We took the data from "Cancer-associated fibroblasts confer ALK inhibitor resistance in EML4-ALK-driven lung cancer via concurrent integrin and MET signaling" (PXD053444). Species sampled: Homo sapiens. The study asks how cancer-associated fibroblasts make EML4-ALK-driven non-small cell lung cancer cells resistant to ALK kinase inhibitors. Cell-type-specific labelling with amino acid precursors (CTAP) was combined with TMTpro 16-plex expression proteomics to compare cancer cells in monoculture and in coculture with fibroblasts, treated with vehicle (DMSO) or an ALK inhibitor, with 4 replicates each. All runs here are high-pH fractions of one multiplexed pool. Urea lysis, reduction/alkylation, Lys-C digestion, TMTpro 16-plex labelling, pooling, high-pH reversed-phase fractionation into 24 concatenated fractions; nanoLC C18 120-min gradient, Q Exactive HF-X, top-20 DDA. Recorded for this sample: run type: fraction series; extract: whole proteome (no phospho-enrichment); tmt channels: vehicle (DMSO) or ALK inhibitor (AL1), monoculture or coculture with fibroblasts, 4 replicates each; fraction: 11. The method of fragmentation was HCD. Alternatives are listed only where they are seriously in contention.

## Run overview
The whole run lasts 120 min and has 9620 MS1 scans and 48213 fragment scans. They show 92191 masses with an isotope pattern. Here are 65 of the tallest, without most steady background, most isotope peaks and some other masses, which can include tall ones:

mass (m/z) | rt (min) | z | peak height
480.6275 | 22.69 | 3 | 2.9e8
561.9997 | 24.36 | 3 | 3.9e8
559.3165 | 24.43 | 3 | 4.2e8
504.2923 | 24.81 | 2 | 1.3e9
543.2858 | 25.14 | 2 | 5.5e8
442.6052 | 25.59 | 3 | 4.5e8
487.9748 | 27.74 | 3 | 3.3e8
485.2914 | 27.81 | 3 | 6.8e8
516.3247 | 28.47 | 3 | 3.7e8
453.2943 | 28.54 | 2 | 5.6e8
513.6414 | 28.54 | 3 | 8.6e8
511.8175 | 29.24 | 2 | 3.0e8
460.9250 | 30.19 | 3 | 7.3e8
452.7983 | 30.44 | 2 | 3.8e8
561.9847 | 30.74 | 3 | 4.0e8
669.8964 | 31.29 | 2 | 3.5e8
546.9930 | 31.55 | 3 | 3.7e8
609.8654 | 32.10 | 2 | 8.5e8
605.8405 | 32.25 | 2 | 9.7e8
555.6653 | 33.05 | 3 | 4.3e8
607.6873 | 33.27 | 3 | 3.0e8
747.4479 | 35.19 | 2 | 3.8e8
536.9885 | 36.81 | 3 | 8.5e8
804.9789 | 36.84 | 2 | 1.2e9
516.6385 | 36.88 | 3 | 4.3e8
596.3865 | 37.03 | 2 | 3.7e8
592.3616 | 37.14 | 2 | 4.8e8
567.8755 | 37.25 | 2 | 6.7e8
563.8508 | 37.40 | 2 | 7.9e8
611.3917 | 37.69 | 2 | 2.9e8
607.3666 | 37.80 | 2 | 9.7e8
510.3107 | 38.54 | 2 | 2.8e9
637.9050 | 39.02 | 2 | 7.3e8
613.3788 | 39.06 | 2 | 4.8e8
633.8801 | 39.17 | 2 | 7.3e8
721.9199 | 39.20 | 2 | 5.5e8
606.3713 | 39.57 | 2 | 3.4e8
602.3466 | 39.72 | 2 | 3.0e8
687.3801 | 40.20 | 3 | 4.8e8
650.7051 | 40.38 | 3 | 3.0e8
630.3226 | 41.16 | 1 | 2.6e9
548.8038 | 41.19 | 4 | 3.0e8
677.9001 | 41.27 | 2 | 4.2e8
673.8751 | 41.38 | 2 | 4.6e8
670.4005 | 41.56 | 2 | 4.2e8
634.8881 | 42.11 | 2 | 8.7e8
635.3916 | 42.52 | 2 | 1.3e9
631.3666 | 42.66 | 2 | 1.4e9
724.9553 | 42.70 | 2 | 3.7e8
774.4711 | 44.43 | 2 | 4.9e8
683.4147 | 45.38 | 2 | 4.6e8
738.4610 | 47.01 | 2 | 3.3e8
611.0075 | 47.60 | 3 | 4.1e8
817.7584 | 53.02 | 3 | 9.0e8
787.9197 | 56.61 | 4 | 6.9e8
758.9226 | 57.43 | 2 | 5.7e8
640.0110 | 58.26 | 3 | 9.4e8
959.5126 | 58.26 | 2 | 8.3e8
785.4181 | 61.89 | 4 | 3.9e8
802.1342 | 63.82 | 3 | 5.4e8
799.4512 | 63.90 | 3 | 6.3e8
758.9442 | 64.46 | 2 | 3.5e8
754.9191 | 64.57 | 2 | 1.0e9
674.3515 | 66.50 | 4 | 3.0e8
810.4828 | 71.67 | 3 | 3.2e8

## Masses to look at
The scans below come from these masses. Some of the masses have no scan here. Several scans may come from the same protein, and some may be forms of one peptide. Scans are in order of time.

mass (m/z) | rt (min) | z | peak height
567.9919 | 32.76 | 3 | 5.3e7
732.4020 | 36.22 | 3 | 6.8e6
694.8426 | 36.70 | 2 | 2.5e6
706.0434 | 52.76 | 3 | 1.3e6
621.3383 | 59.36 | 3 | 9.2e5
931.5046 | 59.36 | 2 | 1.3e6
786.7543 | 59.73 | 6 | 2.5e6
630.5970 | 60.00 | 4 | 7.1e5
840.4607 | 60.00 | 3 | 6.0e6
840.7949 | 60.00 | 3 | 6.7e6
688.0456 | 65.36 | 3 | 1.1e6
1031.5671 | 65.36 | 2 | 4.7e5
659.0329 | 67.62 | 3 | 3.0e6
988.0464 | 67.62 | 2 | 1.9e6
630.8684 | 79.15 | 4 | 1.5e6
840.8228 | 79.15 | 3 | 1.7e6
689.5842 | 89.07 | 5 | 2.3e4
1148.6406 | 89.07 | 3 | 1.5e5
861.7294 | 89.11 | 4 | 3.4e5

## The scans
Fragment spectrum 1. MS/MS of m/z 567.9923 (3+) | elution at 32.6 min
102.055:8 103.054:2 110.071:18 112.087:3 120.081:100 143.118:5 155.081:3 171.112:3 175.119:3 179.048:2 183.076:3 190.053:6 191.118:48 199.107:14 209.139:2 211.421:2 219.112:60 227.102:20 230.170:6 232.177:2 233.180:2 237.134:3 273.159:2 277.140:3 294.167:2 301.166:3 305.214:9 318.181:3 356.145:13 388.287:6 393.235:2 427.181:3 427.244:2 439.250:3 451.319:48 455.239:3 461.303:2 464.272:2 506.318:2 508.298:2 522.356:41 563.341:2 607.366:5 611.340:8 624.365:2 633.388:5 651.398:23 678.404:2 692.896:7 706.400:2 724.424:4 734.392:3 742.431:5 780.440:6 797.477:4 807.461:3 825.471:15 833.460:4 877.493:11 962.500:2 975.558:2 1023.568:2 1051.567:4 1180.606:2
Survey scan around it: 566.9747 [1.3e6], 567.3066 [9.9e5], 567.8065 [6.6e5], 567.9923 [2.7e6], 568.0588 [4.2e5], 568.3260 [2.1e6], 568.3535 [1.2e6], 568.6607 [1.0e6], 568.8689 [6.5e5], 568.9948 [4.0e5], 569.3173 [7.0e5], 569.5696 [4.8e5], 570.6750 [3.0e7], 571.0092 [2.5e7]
Assignment: FAVHRITPEEAK[TMTpro]
Reliability: 0.99
Source protein: Small ribosomal subunit protein eS4, X isoform (RPS4X, P62701)
Fragment assignments:
451.319  y1
522.356  y2
651.398  y3
780.440  y4
877.493  y5
439.250  y5(2+)
624.365  y8(2+)
692.896  y9(2+)
742.431  y10(2+)
219.112  b2
318.181  b3
455.239  b4
611.340  b5
724.424  b6
825.471  b7
1051.567  b9
1180.606  b10
633.388  y3-H2O
807.461  b7-H2O
191.118  a2
427.244  a4
797.477  a7
1023.568  a9
143.118  internal AV-CO
171.112  internal AV
199.107  internal TP
209.139  internal VH-CO
227.102  internal PE
237.134  internal VH
294.167  internal HR
356.145  internal PEE
393.235  internal VHR
427.181  internal PEEA
464.272  internal AVHR
506.318  internal VHRI
508.298  internal HRIT
102.055  imm. E
110.071  imm. H
112.087  imm. R-NH3
120.081  imm. F
305.214  tag ion

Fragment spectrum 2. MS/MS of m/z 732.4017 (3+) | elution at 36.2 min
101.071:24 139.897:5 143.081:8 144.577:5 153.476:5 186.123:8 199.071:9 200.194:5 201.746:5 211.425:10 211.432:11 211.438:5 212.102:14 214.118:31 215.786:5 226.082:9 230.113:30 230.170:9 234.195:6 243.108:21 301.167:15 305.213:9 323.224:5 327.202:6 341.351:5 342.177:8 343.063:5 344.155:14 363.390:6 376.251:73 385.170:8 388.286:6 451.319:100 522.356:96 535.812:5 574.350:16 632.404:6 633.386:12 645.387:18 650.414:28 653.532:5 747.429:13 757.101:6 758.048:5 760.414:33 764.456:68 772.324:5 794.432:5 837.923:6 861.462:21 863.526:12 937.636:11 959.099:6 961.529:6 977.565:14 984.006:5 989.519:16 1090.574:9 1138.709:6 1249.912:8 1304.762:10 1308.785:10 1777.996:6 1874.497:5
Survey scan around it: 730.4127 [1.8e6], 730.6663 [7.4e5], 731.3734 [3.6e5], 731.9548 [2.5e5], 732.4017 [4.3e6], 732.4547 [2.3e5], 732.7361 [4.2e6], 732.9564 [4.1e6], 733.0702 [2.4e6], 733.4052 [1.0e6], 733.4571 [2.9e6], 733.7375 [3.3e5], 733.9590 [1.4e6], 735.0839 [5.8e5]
Assignment: [TMTpro]-APTADTQTQNVNQAK[TMTpro]
Reliability: 0.99
Source protein: Melanoma-associated antigen D1 (MAGED1, Q9Y5V3)
Fragment assignments:
451.319  y1
522.356  y2
650.414  y3
764.456  y4
863.526  y5
977.565  y6
376.251  b1
574.350  b3
645.387  b4
760.414  b5
861.462  b6
989.519  b7
1090.574  b8
632.404  y3-H2O
633.386  y3-NH3
747.429  y4-NH3
961.529  a7
186.123  internal NV-CO
212.102  internal TQ-H2O
214.118  internal NV
230.113  internal TQ
243.108  internal QN
342.177  internal QNV
344.155  internal TQN
385.170  internal PTAD
101.071  imm. Q
305.213  tag ion

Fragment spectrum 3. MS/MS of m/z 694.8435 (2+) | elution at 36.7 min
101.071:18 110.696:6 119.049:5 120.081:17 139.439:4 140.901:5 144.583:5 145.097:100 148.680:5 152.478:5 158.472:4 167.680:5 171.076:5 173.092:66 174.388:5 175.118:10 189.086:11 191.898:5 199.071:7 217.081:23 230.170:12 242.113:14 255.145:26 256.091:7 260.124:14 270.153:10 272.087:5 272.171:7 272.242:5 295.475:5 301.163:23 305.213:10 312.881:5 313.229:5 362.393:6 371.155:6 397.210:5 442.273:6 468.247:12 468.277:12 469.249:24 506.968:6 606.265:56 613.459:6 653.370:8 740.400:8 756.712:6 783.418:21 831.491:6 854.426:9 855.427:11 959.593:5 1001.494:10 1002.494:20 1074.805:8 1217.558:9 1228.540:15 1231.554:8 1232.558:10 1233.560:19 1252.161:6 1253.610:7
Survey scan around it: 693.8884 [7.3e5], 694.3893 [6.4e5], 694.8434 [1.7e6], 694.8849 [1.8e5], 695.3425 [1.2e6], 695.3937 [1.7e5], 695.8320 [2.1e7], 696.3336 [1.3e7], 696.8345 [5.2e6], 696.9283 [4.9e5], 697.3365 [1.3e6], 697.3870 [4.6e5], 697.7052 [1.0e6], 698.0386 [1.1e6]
Assignment: [TMTpro]-YLSDSC[Carbamidomethyl]SPR
Reliability: 0.70
Other contenders: none of these 0.30
Source protein: Conserved oligomeric Golgi complex subunit 7 (COG7, P83436), if the peptide is right
Fragment assignments:
175.118  y1
272.171  y2
260.124  y4(2+)
606.265  y5
468.277  b1
783.418  b4
255.145  y2-NH3
305.213  tag ion

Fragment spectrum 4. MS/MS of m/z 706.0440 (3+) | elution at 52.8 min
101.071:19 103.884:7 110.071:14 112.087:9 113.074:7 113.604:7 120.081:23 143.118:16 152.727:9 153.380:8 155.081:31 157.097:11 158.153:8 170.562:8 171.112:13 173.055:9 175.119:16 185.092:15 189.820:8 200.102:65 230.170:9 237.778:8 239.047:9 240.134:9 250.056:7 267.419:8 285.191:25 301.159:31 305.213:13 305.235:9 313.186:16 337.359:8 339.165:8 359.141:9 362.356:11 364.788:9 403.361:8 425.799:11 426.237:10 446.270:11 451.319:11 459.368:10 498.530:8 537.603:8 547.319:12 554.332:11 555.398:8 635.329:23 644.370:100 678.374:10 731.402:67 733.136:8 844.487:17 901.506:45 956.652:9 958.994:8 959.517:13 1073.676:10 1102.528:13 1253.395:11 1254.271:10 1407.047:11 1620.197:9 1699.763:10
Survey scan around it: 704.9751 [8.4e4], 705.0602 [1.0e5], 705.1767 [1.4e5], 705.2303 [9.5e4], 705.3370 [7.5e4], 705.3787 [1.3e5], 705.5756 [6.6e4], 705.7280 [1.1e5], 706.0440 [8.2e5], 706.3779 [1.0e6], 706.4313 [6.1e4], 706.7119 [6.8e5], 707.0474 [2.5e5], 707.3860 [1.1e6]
Assignment: AGALC[Carbamidomethyl]LSRDTGLGLSPTASLR
Reliability: 0.99
Source protein: Alpha-2-macroglobulin (A2M, Q7SIH1, Bos taurus), a common contaminant
Fragment assignments:
175.119  y1
446.270  y4
547.319  y5
644.370  y6
731.402  y7
844.487  y8
901.506  y9
200.102  b3
313.186  b4
1102.528  b11
101.071  a2
285.191  a4
112.087  imm. R-NH3

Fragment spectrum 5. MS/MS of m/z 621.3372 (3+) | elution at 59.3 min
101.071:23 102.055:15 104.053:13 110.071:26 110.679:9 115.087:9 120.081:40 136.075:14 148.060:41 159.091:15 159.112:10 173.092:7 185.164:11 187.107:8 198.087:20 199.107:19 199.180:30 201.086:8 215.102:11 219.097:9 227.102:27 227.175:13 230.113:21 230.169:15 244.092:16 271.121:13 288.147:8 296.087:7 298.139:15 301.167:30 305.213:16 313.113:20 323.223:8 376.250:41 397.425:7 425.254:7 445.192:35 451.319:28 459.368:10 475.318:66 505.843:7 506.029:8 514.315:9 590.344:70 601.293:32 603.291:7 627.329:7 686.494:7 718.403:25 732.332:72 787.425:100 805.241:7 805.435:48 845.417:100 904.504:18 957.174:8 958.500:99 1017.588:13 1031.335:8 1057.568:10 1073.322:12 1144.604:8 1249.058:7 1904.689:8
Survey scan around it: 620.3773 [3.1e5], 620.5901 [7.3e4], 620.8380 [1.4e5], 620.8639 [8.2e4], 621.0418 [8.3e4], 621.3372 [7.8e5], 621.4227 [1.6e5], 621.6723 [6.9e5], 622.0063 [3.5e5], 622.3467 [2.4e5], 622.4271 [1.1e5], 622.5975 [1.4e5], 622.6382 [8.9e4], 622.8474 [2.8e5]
Assignment: [TMTpro]-AVDQSVLLMRPEAE
Reliability: 0.99
Source protein: Alpha-2-macroglobulin (A2M, Q7SIH1, Bos taurus), a common contaminant
Fragment assignments:
148.060  y1
219.097  y2
445.192  y4
601.293  y5
732.332  y6
845.417  y7
958.500  y8
1057.568  y9
1144.604  y10
376.250  b1
475.318  b2
590.344  b3
718.403  b4
805.435  b5
904.504  b6
1017.588  b7
201.086  y2-H2O
787.425  b5-H2O
159.112  internal SV-CO
187.107  internal SV
199.107  internal PE-CO
199.180  internal LL-CO
215.102  internal VD
227.102  internal PE
227.175  internal LL
244.092  internal DQ
288.147  internal MR
298.139  internal PEA
514.315  internal LLMR
101.071  imm. Q
102.055  imm. E
104.053  imm. M
305.213  tag ion

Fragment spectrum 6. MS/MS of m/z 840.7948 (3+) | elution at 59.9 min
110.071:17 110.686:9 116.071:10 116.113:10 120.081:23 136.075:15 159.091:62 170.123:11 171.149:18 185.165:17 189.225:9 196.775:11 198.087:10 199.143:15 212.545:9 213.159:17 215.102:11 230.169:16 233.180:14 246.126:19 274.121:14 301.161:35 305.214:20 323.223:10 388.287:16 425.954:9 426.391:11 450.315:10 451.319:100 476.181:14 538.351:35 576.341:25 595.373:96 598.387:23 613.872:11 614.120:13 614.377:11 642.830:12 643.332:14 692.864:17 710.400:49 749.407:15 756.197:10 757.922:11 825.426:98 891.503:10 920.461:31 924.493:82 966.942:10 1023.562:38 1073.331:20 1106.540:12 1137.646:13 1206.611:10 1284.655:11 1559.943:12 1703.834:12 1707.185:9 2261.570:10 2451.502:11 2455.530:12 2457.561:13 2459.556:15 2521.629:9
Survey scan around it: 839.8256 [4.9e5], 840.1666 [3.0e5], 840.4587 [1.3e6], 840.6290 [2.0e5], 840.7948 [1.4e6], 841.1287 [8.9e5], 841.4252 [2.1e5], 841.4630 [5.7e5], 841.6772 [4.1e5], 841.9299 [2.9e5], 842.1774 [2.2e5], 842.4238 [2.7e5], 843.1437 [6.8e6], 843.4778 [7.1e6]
Assignment: [TMTpro]-RDPAFTYEVIVVDDGSK[TMTpro] via the M+1 peak
Reliability: 0.99
Source protein: Dolichyl-phosphate beta-glucosyltransferase (ALG5, Q9Y673)
Fragment assignments:
451.319  y1
538.351  y2
595.373  y3
710.400  y4
825.426  y5
924.493  y6
1023.562  y7
576.341  b2
891.503  b5
1284.655  b8
642.830  b8(2+)
171.149  internal VV-CO
185.165  internal VI-CO
199.143  internal VV
213.159  internal VI
215.102  internal VD
120.081  imm. F
136.075  imm. Y
305.214  tag ion
643.332  b8(2+) isotope

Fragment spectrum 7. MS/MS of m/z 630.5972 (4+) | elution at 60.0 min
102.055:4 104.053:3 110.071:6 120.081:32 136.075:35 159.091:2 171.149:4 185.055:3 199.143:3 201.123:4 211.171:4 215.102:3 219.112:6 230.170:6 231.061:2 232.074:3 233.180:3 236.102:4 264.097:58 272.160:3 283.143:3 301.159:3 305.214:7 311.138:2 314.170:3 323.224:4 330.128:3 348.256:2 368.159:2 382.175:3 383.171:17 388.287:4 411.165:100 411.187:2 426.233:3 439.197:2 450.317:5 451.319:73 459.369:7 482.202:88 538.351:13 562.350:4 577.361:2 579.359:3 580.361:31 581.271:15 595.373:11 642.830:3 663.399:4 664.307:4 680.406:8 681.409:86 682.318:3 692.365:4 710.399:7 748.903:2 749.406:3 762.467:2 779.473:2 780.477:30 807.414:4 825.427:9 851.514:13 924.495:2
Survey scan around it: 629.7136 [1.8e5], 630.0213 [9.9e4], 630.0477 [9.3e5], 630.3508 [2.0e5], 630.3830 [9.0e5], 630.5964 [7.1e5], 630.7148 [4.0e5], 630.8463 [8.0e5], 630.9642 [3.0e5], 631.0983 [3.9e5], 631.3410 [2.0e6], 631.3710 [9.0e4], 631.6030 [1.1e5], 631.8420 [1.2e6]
Assignment: [TMTpro]-RDPAFTYEVIVVDDGSK[TMTpro]
Reliability: 0.99
Source protein: Dolichyl-phosphate beta-glucosyltransferase (ALG5, Q9Y673)
Fragment assignments:
451.319  y1
538.351  y2
595.373  y3
710.399  y4
825.427  y5
924.495  y6
642.830  b8(2+)
692.365  b9(2+)
748.903  b10(2+)
577.361  y3-H2O
807.414  y5-H2O
314.170  internal VVD
330.128  internal VDD
102.055  imm. E
120.081  imm. F
136.075  imm. Y
305.214  tag ion
749.406  b10(2+) isotope

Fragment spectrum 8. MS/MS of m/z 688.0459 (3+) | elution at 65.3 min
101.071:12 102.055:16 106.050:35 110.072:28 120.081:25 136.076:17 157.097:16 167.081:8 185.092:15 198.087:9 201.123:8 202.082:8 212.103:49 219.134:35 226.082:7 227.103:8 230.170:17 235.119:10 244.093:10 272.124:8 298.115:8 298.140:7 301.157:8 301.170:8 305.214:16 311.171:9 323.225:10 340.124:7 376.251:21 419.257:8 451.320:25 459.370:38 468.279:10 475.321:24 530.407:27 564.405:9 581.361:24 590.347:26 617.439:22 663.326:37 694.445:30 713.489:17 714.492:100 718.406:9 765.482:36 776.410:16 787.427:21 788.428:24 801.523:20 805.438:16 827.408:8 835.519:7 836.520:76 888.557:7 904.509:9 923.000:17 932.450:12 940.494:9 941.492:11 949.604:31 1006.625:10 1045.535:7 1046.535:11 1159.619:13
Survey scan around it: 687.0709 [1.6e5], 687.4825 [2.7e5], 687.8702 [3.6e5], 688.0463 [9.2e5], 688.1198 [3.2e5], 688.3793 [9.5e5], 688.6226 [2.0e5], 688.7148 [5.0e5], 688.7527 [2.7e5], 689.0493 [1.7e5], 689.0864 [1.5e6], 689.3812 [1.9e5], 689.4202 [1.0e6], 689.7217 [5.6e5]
Compared with scan 5, this peptide measures about 200.13 Da heavier. The peaks in common include that scan's b1, b2, b3, b4, b5 and b6. Moved by the same mass: scan 5's y6 to 932.450 (y8 here), y7 to 1045.535 (y9 here).
Assignment: [TMTpro]-AVDQSVLLMRPEAELS
Reliability: 0.99
Source protein: Alpha-2-macroglobulin (A2M, Q7SIH1, Bos taurus), a common contaminant
Fragment assignments:
106.050  y1
219.134  y2
932.450  y8
1045.535  y9
376.251  b1
475.321  b2
590.347  b3
718.406  b4
805.438  b5
904.509  b6
201.123  y2-H2O
787.427  b5-H2O
101.071  imm. Q
102.055  imm. E
305.214  tag ion

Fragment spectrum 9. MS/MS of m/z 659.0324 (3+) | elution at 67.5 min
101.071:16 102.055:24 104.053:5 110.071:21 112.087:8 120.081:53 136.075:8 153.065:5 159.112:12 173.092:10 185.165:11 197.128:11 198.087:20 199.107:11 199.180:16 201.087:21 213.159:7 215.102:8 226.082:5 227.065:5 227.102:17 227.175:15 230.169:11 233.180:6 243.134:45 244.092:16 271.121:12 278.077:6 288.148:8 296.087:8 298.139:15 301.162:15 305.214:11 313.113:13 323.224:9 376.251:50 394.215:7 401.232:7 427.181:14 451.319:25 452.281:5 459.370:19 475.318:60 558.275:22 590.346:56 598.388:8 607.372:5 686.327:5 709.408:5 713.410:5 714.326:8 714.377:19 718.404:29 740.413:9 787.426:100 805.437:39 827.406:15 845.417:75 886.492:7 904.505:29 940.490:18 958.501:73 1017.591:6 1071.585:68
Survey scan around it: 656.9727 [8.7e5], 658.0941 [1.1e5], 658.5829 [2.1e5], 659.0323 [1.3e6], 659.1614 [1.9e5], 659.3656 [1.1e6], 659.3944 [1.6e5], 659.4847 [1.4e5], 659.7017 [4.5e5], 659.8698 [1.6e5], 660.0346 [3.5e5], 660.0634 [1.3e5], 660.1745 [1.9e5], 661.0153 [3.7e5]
Against scan 8, the neutral mass is about 87.04 Da lighter. Recurring here: that scan's b1, b2, b3, b4, b5 and b6. Moved by the same mass: scan 8's y8 to 845.417 (y7 here), y9 to 958.501 (y8 here).
Assignment: [TMTpro]-AVDQSVLLMRPEAEL
Reliability: 0.99
Source protein: Alpha-2-macroglobulin (A2M, Q7SIH1, Bos taurus), a common contaminant
Fragment assignments:
558.275  y5
714.377  y6
845.417  y7
958.501  y8
1071.585  y9
376.251  b1
475.318  b2
590.346  b3
718.404  b4
805.437  b5
904.505  b6
1017.591  b7
709.408  b10(2+)
243.134  y2-H2O
827.406  y7-H2O
940.490  y8-H2O
787.426  b5-H2O
886.492  b6-H2O
173.092  internal EA-CO
185.165  internal VL-CO
199.107  internal PE-CO
199.180  internal LL-CO
201.087  internal EA
213.159  internal VL
215.102  internal VD
227.102  internal PE
227.175  internal LL
244.092  internal DQ
288.148  internal MR
298.139  internal PEA
401.232  internal LMR
427.181  internal PEAE
101.071  imm. Q
102.055  imm. E
104.053  imm. M
112.087  imm. R-NH3
305.214  tag ion

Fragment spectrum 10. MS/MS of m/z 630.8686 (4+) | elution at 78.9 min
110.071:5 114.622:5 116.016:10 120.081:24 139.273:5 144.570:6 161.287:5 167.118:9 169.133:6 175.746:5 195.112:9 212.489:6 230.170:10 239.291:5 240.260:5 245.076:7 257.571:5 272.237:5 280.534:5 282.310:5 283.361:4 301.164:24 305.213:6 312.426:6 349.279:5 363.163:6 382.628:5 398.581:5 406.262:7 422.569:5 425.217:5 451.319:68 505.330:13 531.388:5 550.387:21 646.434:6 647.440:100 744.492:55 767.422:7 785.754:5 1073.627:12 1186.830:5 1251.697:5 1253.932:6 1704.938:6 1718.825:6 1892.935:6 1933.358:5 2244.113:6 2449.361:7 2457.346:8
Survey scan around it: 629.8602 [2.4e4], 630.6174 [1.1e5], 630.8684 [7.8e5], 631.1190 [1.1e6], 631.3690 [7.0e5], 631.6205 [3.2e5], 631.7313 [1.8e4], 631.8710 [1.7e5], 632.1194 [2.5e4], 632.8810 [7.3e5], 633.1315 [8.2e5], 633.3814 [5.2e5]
Assignment: [TMTpro]-TVFDEAIRAVLC[Carbamidomethyl]PPPVK[TMTpro]
Reliability: 0.90
Source protein: Ras-related C3 botulinum toxin substrate 1 (RAC1, P63000) (or a close relative)
Fragment assignments:
451.319  y1
550.387  y2
647.440  y3
744.492  y4
406.262  b1
505.330  b2
767.422  b4
167.118  internal PP-CO
195.112  internal PP
245.076  internal DE
120.081  imm. F
305.213  tag ion

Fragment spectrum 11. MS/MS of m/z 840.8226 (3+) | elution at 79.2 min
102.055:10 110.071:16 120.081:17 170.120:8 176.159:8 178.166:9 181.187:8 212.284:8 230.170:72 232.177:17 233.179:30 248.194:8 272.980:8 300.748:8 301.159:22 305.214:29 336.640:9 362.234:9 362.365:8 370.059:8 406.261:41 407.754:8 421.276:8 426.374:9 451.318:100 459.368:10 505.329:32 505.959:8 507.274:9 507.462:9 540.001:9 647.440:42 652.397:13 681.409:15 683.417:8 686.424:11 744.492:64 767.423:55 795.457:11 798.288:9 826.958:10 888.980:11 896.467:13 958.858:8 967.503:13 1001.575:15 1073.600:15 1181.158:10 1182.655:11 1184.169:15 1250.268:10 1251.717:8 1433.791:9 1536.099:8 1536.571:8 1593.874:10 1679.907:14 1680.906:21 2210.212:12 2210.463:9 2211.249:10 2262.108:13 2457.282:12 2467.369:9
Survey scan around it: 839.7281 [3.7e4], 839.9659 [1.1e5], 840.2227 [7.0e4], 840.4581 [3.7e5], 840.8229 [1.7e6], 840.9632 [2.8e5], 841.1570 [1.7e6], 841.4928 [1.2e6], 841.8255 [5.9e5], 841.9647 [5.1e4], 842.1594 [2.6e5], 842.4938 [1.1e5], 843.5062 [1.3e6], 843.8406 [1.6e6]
Same neutral mass as scan 10, at another charge and at about the same time. Shared peaks include that scan's b1, b2, b4, y1, y3 and y4.
Assignment: [TMTpro]-TVFDEAIRAVLC[Carbamidomethyl]PPPVK[TMTpro]
Reliability: 0.99
Source protein: Ras-related C3 botulinum toxin substrate 1 (RAC1, P63000) (or a close relative)
Fragment assignments:
451.318  y1
647.440  y3
744.492  y4
421.276  y5(2+)
1001.575  y6
406.261  b1
505.329  b2
652.397  b3
767.423  b4
896.467  b5
967.503  b6
1679.907  b12
888.980  b13(2+)
102.055  imm. E
120.081  imm. F
305.214  tag ion
1680.906  b12 isotope

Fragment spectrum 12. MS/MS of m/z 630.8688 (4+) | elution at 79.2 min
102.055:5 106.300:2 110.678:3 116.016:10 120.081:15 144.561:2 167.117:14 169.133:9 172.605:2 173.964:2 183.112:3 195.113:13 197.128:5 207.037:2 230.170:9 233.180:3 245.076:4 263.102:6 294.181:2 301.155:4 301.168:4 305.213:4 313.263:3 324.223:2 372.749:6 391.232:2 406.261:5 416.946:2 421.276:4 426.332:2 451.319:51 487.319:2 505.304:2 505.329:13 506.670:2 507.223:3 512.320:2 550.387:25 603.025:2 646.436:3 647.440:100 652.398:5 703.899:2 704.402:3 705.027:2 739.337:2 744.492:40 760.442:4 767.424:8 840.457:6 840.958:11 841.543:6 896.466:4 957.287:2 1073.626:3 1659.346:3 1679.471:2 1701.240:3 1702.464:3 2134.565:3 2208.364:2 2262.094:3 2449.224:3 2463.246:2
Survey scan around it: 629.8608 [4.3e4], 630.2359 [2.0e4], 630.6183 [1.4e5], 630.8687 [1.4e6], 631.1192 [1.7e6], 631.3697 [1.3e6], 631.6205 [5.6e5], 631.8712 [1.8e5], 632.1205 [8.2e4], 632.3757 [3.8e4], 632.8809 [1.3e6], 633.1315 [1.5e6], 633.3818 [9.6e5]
Same neutral mass as scan 11, in a different charge state and at about the same time. The peaks in common include that scan's b2, b3, b4, b5, y1, y3, y4 and y5(2+).
Assignment: [TMTpro]-TVFDEAIRAVLC[Carbamidomethyl]PPPVK[TMTpro]
Reliability: 0.99
Source protein: Ras-related C3 botulinum toxin substrate 1 (RAC1, P63000) (or a close relative)
Fragment assignments:
451.319  y1
550.387  y2
647.440  y3
324.223  y3(2+)
744.492  y4
372.749  y4(2+)
841.543  y5
421.276  y5(2+)
406.261  b1
505.329  b2
652.398  b3
767.424  b4
896.466  b5
703.899  b10(2+)
760.442  b11(2+)
840.457  b12(2+)
487.319  b2-H2O
167.117  internal PP-CO
169.133  internal PV-CO
195.113  internal PP
197.128  internal PV
245.076  internal DE
263.102  internal FD
294.181  internal PPV
391.232  internal PPPV
102.055  imm. E
120.081  imm. F
305.213  tag ion
704.402  b10(2+) isotope
840.958  b12(2+) isotope

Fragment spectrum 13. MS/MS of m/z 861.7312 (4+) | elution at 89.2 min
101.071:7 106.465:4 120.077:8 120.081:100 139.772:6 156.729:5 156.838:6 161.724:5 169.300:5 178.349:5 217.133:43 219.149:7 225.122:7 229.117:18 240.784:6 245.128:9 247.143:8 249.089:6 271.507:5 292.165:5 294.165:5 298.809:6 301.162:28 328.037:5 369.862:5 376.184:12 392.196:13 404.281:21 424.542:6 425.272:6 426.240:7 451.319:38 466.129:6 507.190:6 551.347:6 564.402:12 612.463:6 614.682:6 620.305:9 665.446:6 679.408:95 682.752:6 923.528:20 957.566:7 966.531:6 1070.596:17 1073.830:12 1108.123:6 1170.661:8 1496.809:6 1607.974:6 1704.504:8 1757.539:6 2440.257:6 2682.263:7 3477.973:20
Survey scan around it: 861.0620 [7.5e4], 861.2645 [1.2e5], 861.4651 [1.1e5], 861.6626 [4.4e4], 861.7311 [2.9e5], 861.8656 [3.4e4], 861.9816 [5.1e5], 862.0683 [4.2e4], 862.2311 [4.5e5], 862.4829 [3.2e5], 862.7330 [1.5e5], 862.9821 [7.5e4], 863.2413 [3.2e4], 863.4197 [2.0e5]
Assignment: [TMTpro]-VFQPFFVELTM[Oxidation]PYSVIRGEAFTLK[TMTpro]
Reliability: 0.90
Source protein: Alpha-2-macroglobulin (A2M, Q7SIH1, Bos taurus), a common contaminant
Fragment assignments:
451.319  y1
564.402  y2
665.446  y3
966.531  y14(2+)
404.281  b1
551.347  b2
679.408  b3
923.528  b5
1070.596  b6
217.133  internal PF-CO
219.149  internal FV-CO
229.117  internal VE
245.128  internal PF
247.143  internal FV
249.089  internal TM[Oxidation]
376.184  internal FVE
392.196  internal PFF
620.305  internal PFFVE
101.071  imm. Q
120.081  imm. F

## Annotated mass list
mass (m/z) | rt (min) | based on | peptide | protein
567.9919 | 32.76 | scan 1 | FAVHRITPEEAK[TMTpro] | RPS4X
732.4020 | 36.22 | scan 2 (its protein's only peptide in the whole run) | [TMTpro]-APTADTQTQNVNQAK[TMTpro] | MAGED1 (rests on one peptide)
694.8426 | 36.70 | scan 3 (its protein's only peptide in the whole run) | [TMTpro]-YLSDSC[Carbamidomethyl]SPR (uncertain) | COG7, if the peptide is right (rests on one peptide)
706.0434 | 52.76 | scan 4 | AGALC[Carbamidomethyl]LSRDTGLGLSPTASLR | A2M of Bos taurus, a contaminant
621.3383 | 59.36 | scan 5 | [TMTpro]-AVDQSVLLMRPEAE | A2M of Bos taurus, a contaminant
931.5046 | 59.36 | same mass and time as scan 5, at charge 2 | [TMTpro]-AVDQSVLLMRPEAE | A2M of Bos taurus, a contaminant
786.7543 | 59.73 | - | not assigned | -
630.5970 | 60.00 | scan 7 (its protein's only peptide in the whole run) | [TMTpro]-RDPAFTYEVIVVDDGSK[TMTpro] | ALG5 (rests on one peptide)
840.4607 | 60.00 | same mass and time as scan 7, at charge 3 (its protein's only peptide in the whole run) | [TMTpro]-RDPAFTYEVIVVDDGSK[TMTpro] | ALG5 (rests on one peptide)
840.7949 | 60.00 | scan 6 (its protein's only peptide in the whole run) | [TMTpro]-RDPAFTYEVIVVDDGSK[TMTpro] via the M+1 peak | ALG5 (rests on one peptide)
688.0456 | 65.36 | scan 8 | [TMTpro]-AVDQSVLLMRPEAELS | A2M of Bos taurus, a contaminant
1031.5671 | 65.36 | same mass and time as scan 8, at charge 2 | [TMTpro]-AVDQSVLLMRPEAELS | A2M of Bos taurus, a contaminant
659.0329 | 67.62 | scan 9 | [TMTpro]-AVDQSVLLMRPEAEL | A2M of Bos taurus, a contaminant
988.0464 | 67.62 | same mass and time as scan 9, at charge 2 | [TMTpro]-AVDQSVLLMRPEAEL | A2M of Bos taurus, a contaminant
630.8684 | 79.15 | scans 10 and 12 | [TMTpro]-TVFDEAIRAVLC[Carbamidomethyl]PPPVK[TMTpro] | RAC1 (or a close relative)
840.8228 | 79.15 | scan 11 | [TMTpro]-TVFDEAIRAVLC[Carbamidomethyl]PPPVK[TMTpro] | RAC1 (or a close relative)
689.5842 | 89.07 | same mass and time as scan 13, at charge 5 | [TMTpro]-VFQPFFVELTM[Oxidation]PYSVIRGEAFTLK[TMTpro] | A2M of Bos taurus, a contaminant
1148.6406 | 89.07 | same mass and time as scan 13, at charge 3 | [TMTpro]-VFQPFFVELTM[Oxidation]PYSVIRGEAFTLK[TMTpro] | A2M of Bos taurus, a contaminant
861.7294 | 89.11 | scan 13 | [TMTpro]-VFQPFFVELTM[Oxidation]PYSVIRGEAFTLK[TMTpro] | A2M of Bos taurus, a contaminant

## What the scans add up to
- Scans 4, 5, 8, 9 and 13: 5 peptides of Alpha-2-macroglobulin (A2M, Q7SIH1, Bos taurus), a common contaminant. These scans cover residues 599-614 and 769-813 of its 1510 residues.